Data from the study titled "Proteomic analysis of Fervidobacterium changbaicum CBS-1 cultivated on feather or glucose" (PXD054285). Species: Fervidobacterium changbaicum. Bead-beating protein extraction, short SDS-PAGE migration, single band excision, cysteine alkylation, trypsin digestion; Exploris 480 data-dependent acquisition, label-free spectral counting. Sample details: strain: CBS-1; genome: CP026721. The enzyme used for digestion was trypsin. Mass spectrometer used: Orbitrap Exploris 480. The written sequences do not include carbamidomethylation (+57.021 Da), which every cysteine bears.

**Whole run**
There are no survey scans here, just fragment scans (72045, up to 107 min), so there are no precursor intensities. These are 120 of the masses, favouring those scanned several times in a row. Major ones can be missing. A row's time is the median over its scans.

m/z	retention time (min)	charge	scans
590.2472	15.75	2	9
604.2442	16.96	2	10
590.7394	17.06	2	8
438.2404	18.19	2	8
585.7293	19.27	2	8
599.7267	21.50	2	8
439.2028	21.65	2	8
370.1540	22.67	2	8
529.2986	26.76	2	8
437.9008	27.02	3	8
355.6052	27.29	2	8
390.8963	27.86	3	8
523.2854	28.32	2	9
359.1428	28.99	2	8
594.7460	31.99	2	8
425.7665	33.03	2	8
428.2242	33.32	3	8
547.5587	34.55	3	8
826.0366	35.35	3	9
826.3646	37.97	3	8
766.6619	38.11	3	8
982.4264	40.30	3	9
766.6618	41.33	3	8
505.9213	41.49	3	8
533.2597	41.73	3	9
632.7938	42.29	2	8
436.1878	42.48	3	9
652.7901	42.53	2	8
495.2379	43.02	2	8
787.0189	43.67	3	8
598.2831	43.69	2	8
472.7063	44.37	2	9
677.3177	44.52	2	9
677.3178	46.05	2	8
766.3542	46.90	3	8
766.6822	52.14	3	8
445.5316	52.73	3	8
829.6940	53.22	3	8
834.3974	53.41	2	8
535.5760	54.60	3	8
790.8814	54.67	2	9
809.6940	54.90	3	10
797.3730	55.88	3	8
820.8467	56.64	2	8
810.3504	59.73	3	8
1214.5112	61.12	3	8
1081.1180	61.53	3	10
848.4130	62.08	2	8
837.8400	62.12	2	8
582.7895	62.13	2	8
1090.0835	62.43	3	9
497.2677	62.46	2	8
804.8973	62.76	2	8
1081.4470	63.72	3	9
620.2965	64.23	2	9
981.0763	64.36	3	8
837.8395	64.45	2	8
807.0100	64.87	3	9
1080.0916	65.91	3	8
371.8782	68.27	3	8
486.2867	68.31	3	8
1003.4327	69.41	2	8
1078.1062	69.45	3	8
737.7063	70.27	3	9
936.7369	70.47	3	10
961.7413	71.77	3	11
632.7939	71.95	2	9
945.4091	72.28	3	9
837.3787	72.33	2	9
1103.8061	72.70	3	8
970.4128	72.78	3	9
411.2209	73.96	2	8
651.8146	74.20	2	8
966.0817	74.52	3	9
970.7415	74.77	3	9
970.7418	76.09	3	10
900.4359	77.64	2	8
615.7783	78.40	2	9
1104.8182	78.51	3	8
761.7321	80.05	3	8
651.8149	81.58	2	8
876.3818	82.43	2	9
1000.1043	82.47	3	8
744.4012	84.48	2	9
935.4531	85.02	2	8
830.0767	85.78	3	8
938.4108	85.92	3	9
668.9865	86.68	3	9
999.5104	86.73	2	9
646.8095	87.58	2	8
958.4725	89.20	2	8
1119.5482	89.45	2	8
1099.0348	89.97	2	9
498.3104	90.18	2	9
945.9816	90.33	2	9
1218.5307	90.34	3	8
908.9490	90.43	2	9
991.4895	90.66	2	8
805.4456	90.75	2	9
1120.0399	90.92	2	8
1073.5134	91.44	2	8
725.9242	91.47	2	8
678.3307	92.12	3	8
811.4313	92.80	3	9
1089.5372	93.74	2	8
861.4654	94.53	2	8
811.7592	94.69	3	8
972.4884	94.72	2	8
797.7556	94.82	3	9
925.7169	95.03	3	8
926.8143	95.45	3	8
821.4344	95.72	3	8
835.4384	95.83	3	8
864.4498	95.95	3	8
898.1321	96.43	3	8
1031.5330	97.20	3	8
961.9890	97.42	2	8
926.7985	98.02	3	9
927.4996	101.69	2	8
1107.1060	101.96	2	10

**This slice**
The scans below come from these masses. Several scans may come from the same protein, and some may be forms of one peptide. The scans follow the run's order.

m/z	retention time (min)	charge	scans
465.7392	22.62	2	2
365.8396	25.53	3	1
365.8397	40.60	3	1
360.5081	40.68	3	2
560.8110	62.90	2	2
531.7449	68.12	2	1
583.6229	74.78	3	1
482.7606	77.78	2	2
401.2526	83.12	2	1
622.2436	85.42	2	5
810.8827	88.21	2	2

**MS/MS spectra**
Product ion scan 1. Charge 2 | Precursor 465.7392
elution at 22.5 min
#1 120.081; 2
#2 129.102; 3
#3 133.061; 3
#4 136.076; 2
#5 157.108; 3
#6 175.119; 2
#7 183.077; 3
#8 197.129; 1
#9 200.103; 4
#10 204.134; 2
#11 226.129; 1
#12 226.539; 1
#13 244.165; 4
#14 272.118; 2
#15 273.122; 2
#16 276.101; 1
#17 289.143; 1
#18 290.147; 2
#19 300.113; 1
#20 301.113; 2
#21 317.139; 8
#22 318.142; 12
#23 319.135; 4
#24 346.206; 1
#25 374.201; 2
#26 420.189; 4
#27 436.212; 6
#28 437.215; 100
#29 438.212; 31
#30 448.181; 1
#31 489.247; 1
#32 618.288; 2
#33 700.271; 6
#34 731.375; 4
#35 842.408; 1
Peak assignments:
- 244.165: y2 +PK
- 489.247: y4 +MN
- 618.288: y5 +E
- 731.375: y6 +I
- 200.103: b2 +AQ
- 129.102: y1-H2O
- 842.408: y7-NH3
- 183.077: b2-NH3
Assignment: AQIEMNPK
Assignment confidence: fairly confident, 90%
Next best: none close

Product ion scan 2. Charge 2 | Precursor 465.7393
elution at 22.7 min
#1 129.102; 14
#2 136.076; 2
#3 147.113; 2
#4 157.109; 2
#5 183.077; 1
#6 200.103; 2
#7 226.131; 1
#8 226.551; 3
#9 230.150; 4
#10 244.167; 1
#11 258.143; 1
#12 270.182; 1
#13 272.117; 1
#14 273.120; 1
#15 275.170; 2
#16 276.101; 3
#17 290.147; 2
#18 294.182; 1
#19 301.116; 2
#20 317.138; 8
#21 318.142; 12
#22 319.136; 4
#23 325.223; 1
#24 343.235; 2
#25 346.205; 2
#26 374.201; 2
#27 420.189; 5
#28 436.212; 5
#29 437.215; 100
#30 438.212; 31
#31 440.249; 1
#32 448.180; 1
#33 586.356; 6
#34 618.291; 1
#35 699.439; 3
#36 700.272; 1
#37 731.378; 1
The same precursor as scan 1 and at about the same time. The peaks in common include scan 1's b2, y2, y5 and y6.
Peak assignments:
- 147.113: y1 +K
- 244.167: y2 +P
- 618.291: y5 +EMN
- 731.378: y6 +I
- 200.103: b2 +AQ
- 129.102: y1-H2O
- 183.077: b2-NH3
Assignment: AQIEMNPK
Assignment confidence: fairly confident, 90%
Next best: none close

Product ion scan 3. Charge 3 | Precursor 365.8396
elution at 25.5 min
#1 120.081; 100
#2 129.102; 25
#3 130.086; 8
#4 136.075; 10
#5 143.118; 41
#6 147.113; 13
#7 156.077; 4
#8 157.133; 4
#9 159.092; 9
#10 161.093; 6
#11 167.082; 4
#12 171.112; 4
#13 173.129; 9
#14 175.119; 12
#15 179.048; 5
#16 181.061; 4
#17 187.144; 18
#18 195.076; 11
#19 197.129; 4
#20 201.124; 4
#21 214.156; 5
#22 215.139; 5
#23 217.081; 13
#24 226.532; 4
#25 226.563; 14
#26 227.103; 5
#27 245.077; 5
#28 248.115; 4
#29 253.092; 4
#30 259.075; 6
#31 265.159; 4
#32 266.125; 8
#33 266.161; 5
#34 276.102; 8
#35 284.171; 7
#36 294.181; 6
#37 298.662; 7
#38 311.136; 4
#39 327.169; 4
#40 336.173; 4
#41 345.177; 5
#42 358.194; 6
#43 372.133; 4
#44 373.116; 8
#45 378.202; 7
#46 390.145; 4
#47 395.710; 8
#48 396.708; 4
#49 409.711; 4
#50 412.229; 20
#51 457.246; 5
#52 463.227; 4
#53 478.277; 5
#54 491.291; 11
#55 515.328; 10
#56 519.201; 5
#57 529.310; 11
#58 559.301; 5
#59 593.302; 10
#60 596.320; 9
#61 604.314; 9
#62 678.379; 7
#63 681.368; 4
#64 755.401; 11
Peak assignments:
- 147.113: y1 +K
- 284.171: y2 +H
- 412.229: y4 +GA
- 559.301: y5 +F
- 276.102: b2 +QM(ox)
- 390.145: b3 +N
- 129.102: y1-H2O
- 130.086: y1-NH3
- 266.161: y2-H2O
- 345.177: y6-NH3^2+
- 259.075: b2-NH3
- 372.133: b3-H2O
- 373.116: b3-NH3
- 519.201: b4-H2O
- 266.125: int. GAH
- 120.081: imm(F)
Assignment: QM(ox)NFFGAHK
Assignment confidence: confident, 99%
Next best: none close

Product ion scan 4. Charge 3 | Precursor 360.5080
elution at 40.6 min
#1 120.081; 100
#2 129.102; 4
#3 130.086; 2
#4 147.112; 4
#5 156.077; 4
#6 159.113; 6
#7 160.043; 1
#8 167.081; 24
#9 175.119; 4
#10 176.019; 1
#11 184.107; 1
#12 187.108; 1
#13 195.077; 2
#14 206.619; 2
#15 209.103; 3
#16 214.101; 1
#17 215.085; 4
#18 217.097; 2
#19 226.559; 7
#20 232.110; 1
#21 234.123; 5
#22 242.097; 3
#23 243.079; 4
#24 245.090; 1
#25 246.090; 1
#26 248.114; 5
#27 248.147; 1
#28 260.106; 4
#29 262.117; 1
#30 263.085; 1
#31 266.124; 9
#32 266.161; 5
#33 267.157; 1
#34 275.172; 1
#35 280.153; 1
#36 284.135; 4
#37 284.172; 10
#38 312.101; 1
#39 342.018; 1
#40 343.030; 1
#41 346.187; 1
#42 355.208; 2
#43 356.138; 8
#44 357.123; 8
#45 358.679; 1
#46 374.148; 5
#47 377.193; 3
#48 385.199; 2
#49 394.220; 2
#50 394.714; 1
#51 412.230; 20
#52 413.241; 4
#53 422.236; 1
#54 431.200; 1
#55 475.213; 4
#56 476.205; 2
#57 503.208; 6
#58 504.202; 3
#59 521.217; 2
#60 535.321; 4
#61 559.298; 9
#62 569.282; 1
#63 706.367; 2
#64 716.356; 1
Relative to scan 3, the neutral mass is about 15.99 Da lighter. Recurring here: scan 3's y1, y2, y4 and y5. Moved by the same mass: scan 3's b2 to 260.106, b3 to 374.148.
Peak assignments:
- 147.112: y1 +K
- 284.172: y2 +H
- 355.208: y3 +A
- 412.230: y4 +G
- 206.619: y4^2+
- 559.298: y5 +F
- 280.153: y5^2+
- 706.367: y6 +F
- 260.106: b2 +QM
- 374.148: b3 +N
- 521.217: b4 +F
- 129.102: y1-H2O
- 130.086: y1-NH3
- 266.161: y2-H2O
- 394.220: y4-H2O
- 242.097: b2-H2O
- 243.079: b2-NH3
- 356.138: b3-H2O
- 357.123: b3-NH3
- 503.208: b4-H2O
- 232.110: a2
- 209.103: int. AH
- 234.123: int. NF-CO
- 246.090: int. MN
- 262.117: int. NF
- 266.124: int. GAH
- 120.081: imm(F)
Assignment: QMNFFGAHK
Assignment confidence: confident, 99%
Next best: none close

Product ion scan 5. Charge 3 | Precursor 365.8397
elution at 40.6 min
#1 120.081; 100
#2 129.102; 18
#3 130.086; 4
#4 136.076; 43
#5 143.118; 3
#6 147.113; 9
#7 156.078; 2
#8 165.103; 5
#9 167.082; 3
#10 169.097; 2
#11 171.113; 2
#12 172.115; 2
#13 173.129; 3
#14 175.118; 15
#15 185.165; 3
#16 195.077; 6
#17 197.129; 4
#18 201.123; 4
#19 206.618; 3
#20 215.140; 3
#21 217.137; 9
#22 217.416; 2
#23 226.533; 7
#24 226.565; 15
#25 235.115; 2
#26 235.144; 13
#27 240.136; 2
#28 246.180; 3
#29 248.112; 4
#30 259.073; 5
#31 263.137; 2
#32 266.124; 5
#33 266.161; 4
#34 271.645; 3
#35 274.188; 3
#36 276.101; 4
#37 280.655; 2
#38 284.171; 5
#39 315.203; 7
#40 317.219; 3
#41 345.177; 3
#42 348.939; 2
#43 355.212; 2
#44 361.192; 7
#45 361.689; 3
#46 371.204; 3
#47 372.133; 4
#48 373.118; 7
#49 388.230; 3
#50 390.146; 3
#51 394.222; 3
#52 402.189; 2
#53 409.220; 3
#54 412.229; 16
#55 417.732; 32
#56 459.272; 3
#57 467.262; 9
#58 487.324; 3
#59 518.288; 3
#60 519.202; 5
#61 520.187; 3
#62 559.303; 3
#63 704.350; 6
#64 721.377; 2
The same precursor as scan 3, but 15 min later. Shared peaks include that scan's b2, b3, y1, y2, y4 and y5.
Peak assignments:
- 147.113: y1 +K
- 284.171: y2 +H
- 355.212: y3 +A
- 412.229: y4 +G
- 206.618: y4^2+
- 559.303: y5 +F
- 276.101: b2 +QM(ox)
- 390.146: b3 +N
- 129.102: y1-H2O
- 130.086: y1-NH3
- 266.161: y2-H2O
- 394.222: y4-H2O
- 345.177: y6-NH3^2+
- 402.189: y7-NH3^2+
- 259.073: b2-NH3
- 372.133: b3-H2O
- 373.118: b3-NH3
- 519.202: b4-H2O
- 520.187: b4-NH3
- 266.124: int. GAH
- 120.081: imm(F)
Assignment: QM(ox)NFFGAHK
Assignment confidence: confident, 99%
Next best: none close

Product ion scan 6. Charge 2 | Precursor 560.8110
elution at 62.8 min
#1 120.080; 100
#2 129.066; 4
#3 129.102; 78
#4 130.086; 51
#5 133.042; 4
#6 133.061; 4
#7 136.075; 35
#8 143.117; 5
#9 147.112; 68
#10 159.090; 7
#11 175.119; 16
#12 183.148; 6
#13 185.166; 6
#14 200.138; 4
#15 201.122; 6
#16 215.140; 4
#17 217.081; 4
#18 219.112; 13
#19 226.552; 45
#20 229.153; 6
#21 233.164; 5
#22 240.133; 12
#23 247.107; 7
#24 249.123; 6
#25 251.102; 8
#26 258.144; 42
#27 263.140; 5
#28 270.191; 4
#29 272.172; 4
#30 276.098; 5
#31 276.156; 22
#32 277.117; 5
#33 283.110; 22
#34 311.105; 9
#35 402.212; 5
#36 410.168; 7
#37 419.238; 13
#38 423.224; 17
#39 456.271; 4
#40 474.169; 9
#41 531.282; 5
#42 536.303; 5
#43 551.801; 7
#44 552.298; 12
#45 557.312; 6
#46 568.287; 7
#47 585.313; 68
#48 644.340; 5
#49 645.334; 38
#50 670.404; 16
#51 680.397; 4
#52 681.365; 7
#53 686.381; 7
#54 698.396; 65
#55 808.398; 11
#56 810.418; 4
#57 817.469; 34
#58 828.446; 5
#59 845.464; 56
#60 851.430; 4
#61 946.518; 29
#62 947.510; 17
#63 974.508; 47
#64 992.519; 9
Peak assignments:
- 147.112: y1 +K
- 276.156: y2 +E
- 423.224: y3 +F
- 536.303: y4 +I
- 851.430: y6 +WE
- 270.191: b2 +RI
- 456.271: b3 +W
- 585.313: b4 +E
- 698.396: b5 +I
- 845.464: b6 +F
- 974.508: b7 +E
- 129.102: y1-H2O
- 130.086: y1-NH3
- 258.144: y2-H2O
- 568.287: b4-NH3
- 681.365: b5-NH3
- 828.446: b6-NH3
- 670.404: a5
- 817.469: a6
- 946.518: a7
- 551.801: prec-H2O^2+
- 552.298: prec-NH3^2+
- 249.123: int. FE-CO
- 277.117: int. FE
- 120.080: imm(F)
- 159.090: imm(W)
Assignment: RIWEIFEK
Assignment confidence: confident, 99%
Next best: none close
Likely also present: M(ox)YYPEPFR/2 at m/z 559.75, with y1 175.119, b2 311.105, y3 419.238, b3 474.169, y5 645.334, y6 808.398

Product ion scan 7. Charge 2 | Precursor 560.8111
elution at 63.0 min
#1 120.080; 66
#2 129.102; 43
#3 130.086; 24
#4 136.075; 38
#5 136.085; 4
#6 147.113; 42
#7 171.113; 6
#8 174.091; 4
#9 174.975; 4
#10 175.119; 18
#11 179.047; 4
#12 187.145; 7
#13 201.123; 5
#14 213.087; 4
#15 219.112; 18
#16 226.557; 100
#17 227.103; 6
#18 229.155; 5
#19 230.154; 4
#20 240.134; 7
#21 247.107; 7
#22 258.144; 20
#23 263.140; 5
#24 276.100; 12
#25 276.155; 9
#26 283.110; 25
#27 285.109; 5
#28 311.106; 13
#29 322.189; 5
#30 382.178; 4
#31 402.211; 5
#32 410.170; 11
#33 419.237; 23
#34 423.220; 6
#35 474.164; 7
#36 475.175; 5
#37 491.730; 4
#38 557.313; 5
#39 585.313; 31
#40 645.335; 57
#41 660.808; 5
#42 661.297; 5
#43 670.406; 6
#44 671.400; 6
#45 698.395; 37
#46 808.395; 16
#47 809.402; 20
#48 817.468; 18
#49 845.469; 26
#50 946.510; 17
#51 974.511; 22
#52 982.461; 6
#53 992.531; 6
Same precursor as scan 6 and at about the same time. Shared peaks include scan 6's b4, b5, b6, b7, y1, y2 and y3.
Peak assignments:
- 147.113: y1 +K
- 276.155: y2 +E
- 423.220: y3 +F
- 585.313: b4
- 698.395: b5 +I
- 845.469: b6 +F
- 974.511: b7 +E
- 129.102: y1-H2O
- 130.086: y1-NH3
- 258.144: y2-H2O
- 946.510: y7-H2O
- 670.406: a5
- 817.468: a6
- 120.080: imm(F)
Assignment: RIWEIFEK
Assignment confidence: fairly confident, 90%
Next best: none close

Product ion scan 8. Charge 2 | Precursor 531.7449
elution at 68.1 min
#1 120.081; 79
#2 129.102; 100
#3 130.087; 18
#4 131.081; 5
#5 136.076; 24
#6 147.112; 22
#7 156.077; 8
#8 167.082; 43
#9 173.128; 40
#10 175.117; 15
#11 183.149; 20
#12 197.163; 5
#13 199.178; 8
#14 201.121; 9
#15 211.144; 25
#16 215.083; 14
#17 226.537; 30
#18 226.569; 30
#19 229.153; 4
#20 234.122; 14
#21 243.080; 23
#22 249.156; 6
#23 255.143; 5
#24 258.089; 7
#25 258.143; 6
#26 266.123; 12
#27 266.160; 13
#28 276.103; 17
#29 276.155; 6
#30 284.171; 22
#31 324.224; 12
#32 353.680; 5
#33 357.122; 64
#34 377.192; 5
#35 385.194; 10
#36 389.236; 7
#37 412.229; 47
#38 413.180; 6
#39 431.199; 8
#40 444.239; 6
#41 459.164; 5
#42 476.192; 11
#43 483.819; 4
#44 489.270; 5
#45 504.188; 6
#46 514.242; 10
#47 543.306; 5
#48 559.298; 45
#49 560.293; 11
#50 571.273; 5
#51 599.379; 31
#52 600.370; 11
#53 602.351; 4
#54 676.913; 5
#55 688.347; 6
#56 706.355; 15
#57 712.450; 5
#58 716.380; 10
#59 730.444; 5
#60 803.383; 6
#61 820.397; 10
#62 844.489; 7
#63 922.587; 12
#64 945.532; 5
Against scan 4, the neutral mass is about 17.03 Da lighter. Shared peaks include that scan's y1, y2, y4 and y5. Shifted by that mass: scan 4's b2 to 243.080, b3 to 357.122, b4 to 504.188.
Peak assignments:
- 147.112: y1 +K
- 284.171: y2 +H
- 412.229: y4 +GA
- 559.298: y5 +F
- 243.080: b2 +(pyro)-QM
- 357.122: b3 +N
- 504.188: b4 +F
- 129.102: y1-H2O
- 130.087: y1-NH3
- 266.160: y2-H2O
- 803.383: y7-NH3
- 215.083: a2
- 476.192: a4
- 266.123: int. GAH
- 120.081: imm(F)
Assignment: (pyro)-QMNFFGAHK
Assignment confidence: confident, 99%
Next best: none close

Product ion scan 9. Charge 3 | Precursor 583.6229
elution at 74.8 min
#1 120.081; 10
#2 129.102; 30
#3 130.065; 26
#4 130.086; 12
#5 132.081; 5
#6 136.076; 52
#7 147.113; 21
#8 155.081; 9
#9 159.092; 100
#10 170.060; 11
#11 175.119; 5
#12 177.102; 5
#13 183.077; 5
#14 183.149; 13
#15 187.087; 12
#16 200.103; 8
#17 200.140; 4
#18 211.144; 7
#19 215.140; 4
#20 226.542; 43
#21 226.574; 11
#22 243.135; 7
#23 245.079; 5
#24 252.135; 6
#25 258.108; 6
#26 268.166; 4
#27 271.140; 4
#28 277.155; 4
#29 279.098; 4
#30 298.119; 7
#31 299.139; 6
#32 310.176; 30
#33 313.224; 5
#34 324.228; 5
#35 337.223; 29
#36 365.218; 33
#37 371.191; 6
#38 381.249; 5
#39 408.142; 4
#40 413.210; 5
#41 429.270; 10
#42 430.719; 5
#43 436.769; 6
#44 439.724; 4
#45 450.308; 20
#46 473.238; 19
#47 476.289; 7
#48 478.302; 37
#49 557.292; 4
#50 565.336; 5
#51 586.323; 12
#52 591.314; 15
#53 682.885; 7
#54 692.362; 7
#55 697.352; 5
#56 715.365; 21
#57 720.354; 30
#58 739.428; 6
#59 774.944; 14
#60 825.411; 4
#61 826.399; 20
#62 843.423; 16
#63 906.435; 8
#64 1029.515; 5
Peak assignments:
- 147.113: y1 +K
- 310.176: y2 +Y
- 473.238: y3 +Y
- 586.323: y4 +L
- 715.365: y5 +E
- 843.423: y6 +Q
- 1029.515: y7 +W
- 200.140: b2 +KA
- 313.224: b3 +L
- 476.289: b4 +Y
- 591.314: b5 +D
- 720.354: b6 +E
- 906.435: b7 +W
- 129.102: y1-H2O
- 130.086: y1-NH3
- 697.352: y5-H2O
- 825.411: y6-H2O
- 826.399: y6-NH3
- 413.210: y6-H2O^2+
- 692.362: a6
- 215.140: int. EL-CO
- 243.135: int. EL
- 245.079: int. DE
- 258.108: int. QE
- 277.155: int. LY
- 279.098: int. YD
- 371.191: int. QEL
- 408.142: int. YDE
- 136.076: imm(Y)
- 159.092: imm(W)
Assignment: KALYDEWQELYYK
Assignment confidence: confident, 99%
Next best: none close

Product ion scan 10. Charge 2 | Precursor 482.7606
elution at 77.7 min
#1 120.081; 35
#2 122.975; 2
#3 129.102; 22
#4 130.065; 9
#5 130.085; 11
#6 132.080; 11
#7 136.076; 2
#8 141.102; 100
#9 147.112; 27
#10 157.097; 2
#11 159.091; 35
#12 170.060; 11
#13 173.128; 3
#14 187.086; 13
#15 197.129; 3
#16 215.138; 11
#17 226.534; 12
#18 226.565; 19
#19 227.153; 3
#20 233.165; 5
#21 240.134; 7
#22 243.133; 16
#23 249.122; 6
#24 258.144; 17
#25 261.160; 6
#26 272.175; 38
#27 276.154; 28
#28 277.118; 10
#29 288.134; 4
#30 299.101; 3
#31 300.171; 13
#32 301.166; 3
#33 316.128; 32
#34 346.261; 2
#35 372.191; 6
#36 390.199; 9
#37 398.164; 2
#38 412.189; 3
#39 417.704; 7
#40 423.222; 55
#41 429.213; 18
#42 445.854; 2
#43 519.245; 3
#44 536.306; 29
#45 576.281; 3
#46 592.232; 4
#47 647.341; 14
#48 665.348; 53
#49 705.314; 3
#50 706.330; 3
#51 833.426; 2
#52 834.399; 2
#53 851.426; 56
Against scan 6, this peptide measures about 156.10 Da lighter. Recurring here: scan 6's y1, y2, y3, y4 and y6. Shifted by that mass: scan 6's b3 to 300.171 (b2 here), b4 to 429.213 (b3 here).
Peak assignments:
- 147.112: y1 +K
- 276.154: y2 +E
- 423.222: y3 +F
- 536.306: y4 +I
- 665.348: y5 +E
- 851.426: y6 +W
- 300.171: b2 +IW
- 429.213: b3 +E
- 129.102: y1-H2O
- 130.085: y1-NH3
- 258.144: y2-H2O
- 647.341: y5-H2O
- 834.399: y6-NH3
- 417.704: y6-NH3^2+
- 272.175: a2
- 215.138: int. EI-CO
- 233.165: int. IF-CO
- 243.133: int. EI
- 249.122: int. FE-CO
- 261.160: int. IF
- 277.118: int. FE
- 288.134: int. WE-CO
- 316.128: int. WE
- 372.191: int. EIF-H2O
- 390.199: int. EIF
- 519.245: int. EIFE
- 576.281: int. WEIF
- 120.081: imm(F)
- 159.091: imm(W)
Assignment: IWEIFEK
Assignment confidence: confident, 99%
Next best: none close

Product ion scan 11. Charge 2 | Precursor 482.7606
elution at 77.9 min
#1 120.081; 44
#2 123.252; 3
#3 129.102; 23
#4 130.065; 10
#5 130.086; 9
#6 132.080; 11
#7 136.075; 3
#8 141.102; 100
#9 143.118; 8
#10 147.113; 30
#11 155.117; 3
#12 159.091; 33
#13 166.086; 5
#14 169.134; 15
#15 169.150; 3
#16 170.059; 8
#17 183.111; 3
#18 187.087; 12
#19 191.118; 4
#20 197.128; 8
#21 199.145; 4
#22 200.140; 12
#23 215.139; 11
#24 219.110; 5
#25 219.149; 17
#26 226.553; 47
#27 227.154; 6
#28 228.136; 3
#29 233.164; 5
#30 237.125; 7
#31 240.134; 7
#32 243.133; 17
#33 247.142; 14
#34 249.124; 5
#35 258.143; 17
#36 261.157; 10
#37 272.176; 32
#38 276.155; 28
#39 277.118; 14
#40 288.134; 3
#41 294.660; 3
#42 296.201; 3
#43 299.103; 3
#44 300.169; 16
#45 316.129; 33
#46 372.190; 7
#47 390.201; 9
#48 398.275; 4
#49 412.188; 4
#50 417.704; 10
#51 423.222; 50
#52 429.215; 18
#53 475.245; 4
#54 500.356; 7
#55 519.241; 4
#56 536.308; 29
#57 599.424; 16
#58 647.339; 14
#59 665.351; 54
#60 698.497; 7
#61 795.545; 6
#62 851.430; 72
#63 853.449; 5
Same precursor as scan 10 and at about the same time. The peaks in common include scan 10's b2, b3, y1, y2, y3, y4, y5 and y6.
Peak assignments:
- 147.113: y1 +K
- 276.155: y2 +E
- 423.222: y3 +F
- 536.308: y4 +I
- 665.351: y5 +E
- 851.430: y6 +W
- 300.169: b2 +IW
- 429.215: b3 +E
- 129.102: y1-H2O
- 130.086: y1-NH3
- 258.143: y2-H2O
- 647.339: y5-H2O
- 417.704: y6-NH3^2+
- 272.176: a2
- 215.139: int. EI-CO
- 243.133: int. EI
- 249.124: int. FE-CO
- 277.118: int. FE
- 288.134: int. WE-CO
- 316.129: int. WE
- 372.190: int. EIF-H2O
- 390.201: int. EIF
- 120.081: imm(F)
- 159.091: imm(W)
Assignment: IWEIFEK
Assignment confidence: confident, 99%
Next best: none close

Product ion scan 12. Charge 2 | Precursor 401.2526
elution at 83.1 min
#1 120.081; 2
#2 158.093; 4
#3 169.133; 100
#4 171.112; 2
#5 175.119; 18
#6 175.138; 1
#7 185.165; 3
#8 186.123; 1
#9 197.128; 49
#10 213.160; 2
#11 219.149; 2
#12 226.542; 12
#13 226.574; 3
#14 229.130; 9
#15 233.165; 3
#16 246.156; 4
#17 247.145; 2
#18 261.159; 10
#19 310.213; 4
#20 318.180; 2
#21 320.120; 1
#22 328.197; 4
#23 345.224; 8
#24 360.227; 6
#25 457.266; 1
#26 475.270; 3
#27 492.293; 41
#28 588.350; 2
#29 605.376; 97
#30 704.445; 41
Peak assignments:
- 175.119: y1 +R
- 246.156: y2 +A
- 345.224: y3 +V
- 492.293: y4 +F
- 605.376: y5 +I
- 704.445: y6 +V
- 197.128: b2 +PV
- 310.213: b3 +I
- 158.093: y1-NH3
- 229.130: y2-NH3
- 328.197: y3-NH3
- 475.270: y4-NH3
- 588.350: y5-NH3
- 169.133: a2
- 171.112: int. VA
- 185.165: int. VI-CO
- 213.160: int. VI
- 219.149: int. FV-CO
- 233.165: int. IF-CO
- 247.145: int. FV
- 261.159: int. IF
- 318.180: int. FVA
- 360.227: int. VIF
- 120.081: imm(F)
Assignment: PVIFVAR
Assignment confidence: confident, 99%
Next best: none close

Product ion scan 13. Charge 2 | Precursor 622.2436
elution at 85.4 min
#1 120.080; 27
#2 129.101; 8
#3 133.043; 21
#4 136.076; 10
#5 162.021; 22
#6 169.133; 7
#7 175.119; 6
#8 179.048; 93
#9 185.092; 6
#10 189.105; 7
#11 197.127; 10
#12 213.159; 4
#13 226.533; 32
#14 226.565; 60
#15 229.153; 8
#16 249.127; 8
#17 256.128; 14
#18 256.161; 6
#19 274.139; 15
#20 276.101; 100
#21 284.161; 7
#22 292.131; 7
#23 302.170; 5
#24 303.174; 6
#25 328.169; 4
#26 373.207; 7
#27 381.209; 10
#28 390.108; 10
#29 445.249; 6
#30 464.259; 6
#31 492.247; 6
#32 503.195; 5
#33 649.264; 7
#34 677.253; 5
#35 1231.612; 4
Peak assignments: no assignments
Assignment: none found

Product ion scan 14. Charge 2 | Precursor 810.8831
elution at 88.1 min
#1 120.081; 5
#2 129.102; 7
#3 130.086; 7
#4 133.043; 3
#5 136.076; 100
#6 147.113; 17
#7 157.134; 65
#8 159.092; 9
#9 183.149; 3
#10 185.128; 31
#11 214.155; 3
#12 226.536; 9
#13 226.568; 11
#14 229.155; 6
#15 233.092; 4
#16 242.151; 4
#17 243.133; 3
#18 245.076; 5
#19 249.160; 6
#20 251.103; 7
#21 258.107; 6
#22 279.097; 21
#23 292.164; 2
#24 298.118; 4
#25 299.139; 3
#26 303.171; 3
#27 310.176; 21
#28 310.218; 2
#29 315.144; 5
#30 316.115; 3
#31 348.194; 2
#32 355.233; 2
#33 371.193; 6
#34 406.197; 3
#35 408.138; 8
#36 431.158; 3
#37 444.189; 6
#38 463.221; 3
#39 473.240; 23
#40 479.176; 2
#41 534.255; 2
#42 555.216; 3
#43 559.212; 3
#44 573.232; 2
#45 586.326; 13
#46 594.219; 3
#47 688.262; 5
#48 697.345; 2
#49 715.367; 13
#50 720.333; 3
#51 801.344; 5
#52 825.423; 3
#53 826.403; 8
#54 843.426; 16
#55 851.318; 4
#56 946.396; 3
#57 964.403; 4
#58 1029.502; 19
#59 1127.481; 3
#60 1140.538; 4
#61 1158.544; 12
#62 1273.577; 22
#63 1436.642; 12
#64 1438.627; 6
Relative to scan 9, the neutral mass is about 128.10 Da lighter. Recurring here: scan 9's y1, y2, y3, y4, y5, y6 and y7. Moved by the same mass: that scan's b3 to 185.128 (b2 here), b4 to 348.194 (b3 here), b5 to 463.221 (b4 here).
Peak assignments:
- 147.113: y1 +K
- 310.176: y2 +Y
- 473.240: y3 +Y
- 586.326: y4 +L
- 715.367: y5 +E
- 843.426: y6 +Q
- 1029.502: y7 +W
- 1158.544: y8 +E
- 1273.577: y9 +D
- 1436.642: y10 +Y
- 185.128: b2 +AL
- 348.194: b3 +Y
- 463.221: b4 +D
- 129.102: y1-H2O
- 130.086: y1-NH3
- 292.164: y2-H2O
- 825.423: y6-H2O
- 826.403: y6-NH3
- 1140.538: y8-H2O
- 157.134: a2
- 243.133: int. EL
- 245.076: int. DE
- 251.103: int. YD-CO
- 258.107: int. QE
- 279.097: int. YD
- 315.144: int. WQ
- 371.193: int. QEL
- 406.197: int. ELY
- 408.138: int. YDE
- 431.158: int. DEW
- 444.189: int. EWQ
- 534.255: int. QELY
- 559.212: int. DEWQ
- 573.232: int. EWQE
- 594.219: int. YDEW
- 136.076: imm(Y)
- 159.092: imm(W)
Assignment: ALYDEWQELYYK
Assignment confidence: confident, 99%
Next best: none close

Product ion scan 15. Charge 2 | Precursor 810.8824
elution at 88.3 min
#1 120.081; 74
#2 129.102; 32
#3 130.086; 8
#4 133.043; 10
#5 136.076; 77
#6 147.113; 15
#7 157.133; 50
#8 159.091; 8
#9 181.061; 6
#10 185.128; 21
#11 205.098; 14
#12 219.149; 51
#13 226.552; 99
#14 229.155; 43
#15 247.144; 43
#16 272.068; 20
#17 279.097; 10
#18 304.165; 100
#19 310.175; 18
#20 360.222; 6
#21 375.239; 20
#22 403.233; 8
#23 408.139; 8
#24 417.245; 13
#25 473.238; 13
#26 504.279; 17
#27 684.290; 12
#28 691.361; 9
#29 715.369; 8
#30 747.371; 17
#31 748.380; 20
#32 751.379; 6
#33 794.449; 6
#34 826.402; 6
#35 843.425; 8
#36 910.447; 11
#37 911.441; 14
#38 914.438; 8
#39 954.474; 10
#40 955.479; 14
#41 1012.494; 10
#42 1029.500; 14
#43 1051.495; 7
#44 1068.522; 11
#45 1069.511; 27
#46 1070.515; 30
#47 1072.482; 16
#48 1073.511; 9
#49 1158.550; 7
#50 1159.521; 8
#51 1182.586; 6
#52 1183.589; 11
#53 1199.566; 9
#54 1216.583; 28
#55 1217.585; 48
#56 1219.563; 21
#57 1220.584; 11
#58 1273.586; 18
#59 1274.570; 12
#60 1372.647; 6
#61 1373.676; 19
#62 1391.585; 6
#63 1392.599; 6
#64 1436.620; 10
Same precursor as scan 14 and at about the same time. Recurring here: scan 14's y2, y3, y5, y6, y7, y8, y9 and y10.
Peak assignments:
- 147.113: y1 +K
- 310.175: y2 +Y
- 473.238: y3 +Y
- 715.369: y5 +EL
- 843.425: y6 +Q
- 1029.500: y7 +W
- 1158.550: y8 +E
- 1273.586: y9 +D
- 1436.620: y10 +Y
- 185.128: b2 +AL
- 129.102: y1-H2O
- 130.086: y1-NH3
- 826.402: y6-NH3
- 1012.494: y7-NH3
- 157.133: a2
- 408.139: int. YDE
- 136.076: imm(Y)
- 159.091: imm(W)
Assignment: ALYDEWQELYYK
Assignment confidence: confident, 99%
Next best: none close
Likely also present: VFGVFGTYGWSGGGVK/2 at m/z 809.41, with b2 247.144, b3 304.165, y4 360.222, b4 403.233, y5 417.245, y6 504.279, y9 910.447

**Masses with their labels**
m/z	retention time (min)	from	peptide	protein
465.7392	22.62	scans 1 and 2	AQIEMNPK	ABC transporter substrate-binding protein (A0ABX5QQT9)
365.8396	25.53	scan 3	QM(ox)NFFGAHK	ABC transporter substrate-binding protein (A0ABX5QQT9)
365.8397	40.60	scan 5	QM(ox)NFFGAHK	ABC transporter substrate-binding protein (A0ABX5QQT9)
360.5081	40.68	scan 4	QMNFFGAHK	ABC transporter substrate-binding protein (A0ABX5QQT9)
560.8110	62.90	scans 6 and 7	RIWEIFEK	ABC transporter substrate-binding protein (A0ABX5QQT9)
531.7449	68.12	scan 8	(pyro)-QMNFFGAHK	ABC transporter substrate-binding protein (A0ABX5QQT9)
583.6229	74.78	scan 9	KALYDEWQELYYK	ABC transporter substrate-binding protein (A0ABX5QQT9)
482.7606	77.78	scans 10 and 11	IWEIFEK	ABC transporter substrate-binding protein (A0ABX5QQT9)
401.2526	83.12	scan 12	PVIFVAR	ABC transporter substrate-binding protein (A0ABX5QQT9)
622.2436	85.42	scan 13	unlabelled	-
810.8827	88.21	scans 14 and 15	ALYDEWQELYYK	ABC transporter substrate-binding protein (A0ABX5QQT9)

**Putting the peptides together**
- Scans 1, 2, 3, 4, 5, 6, 7, 8, 9, 10, 11, 12, 14 and 15: 7 peptides of ABC transporter substrate-binding protein (CBS1_02645, A0ABX5QQT9). These scans cover residues 519-534, 537-549 and 552-567 of its 590 residues.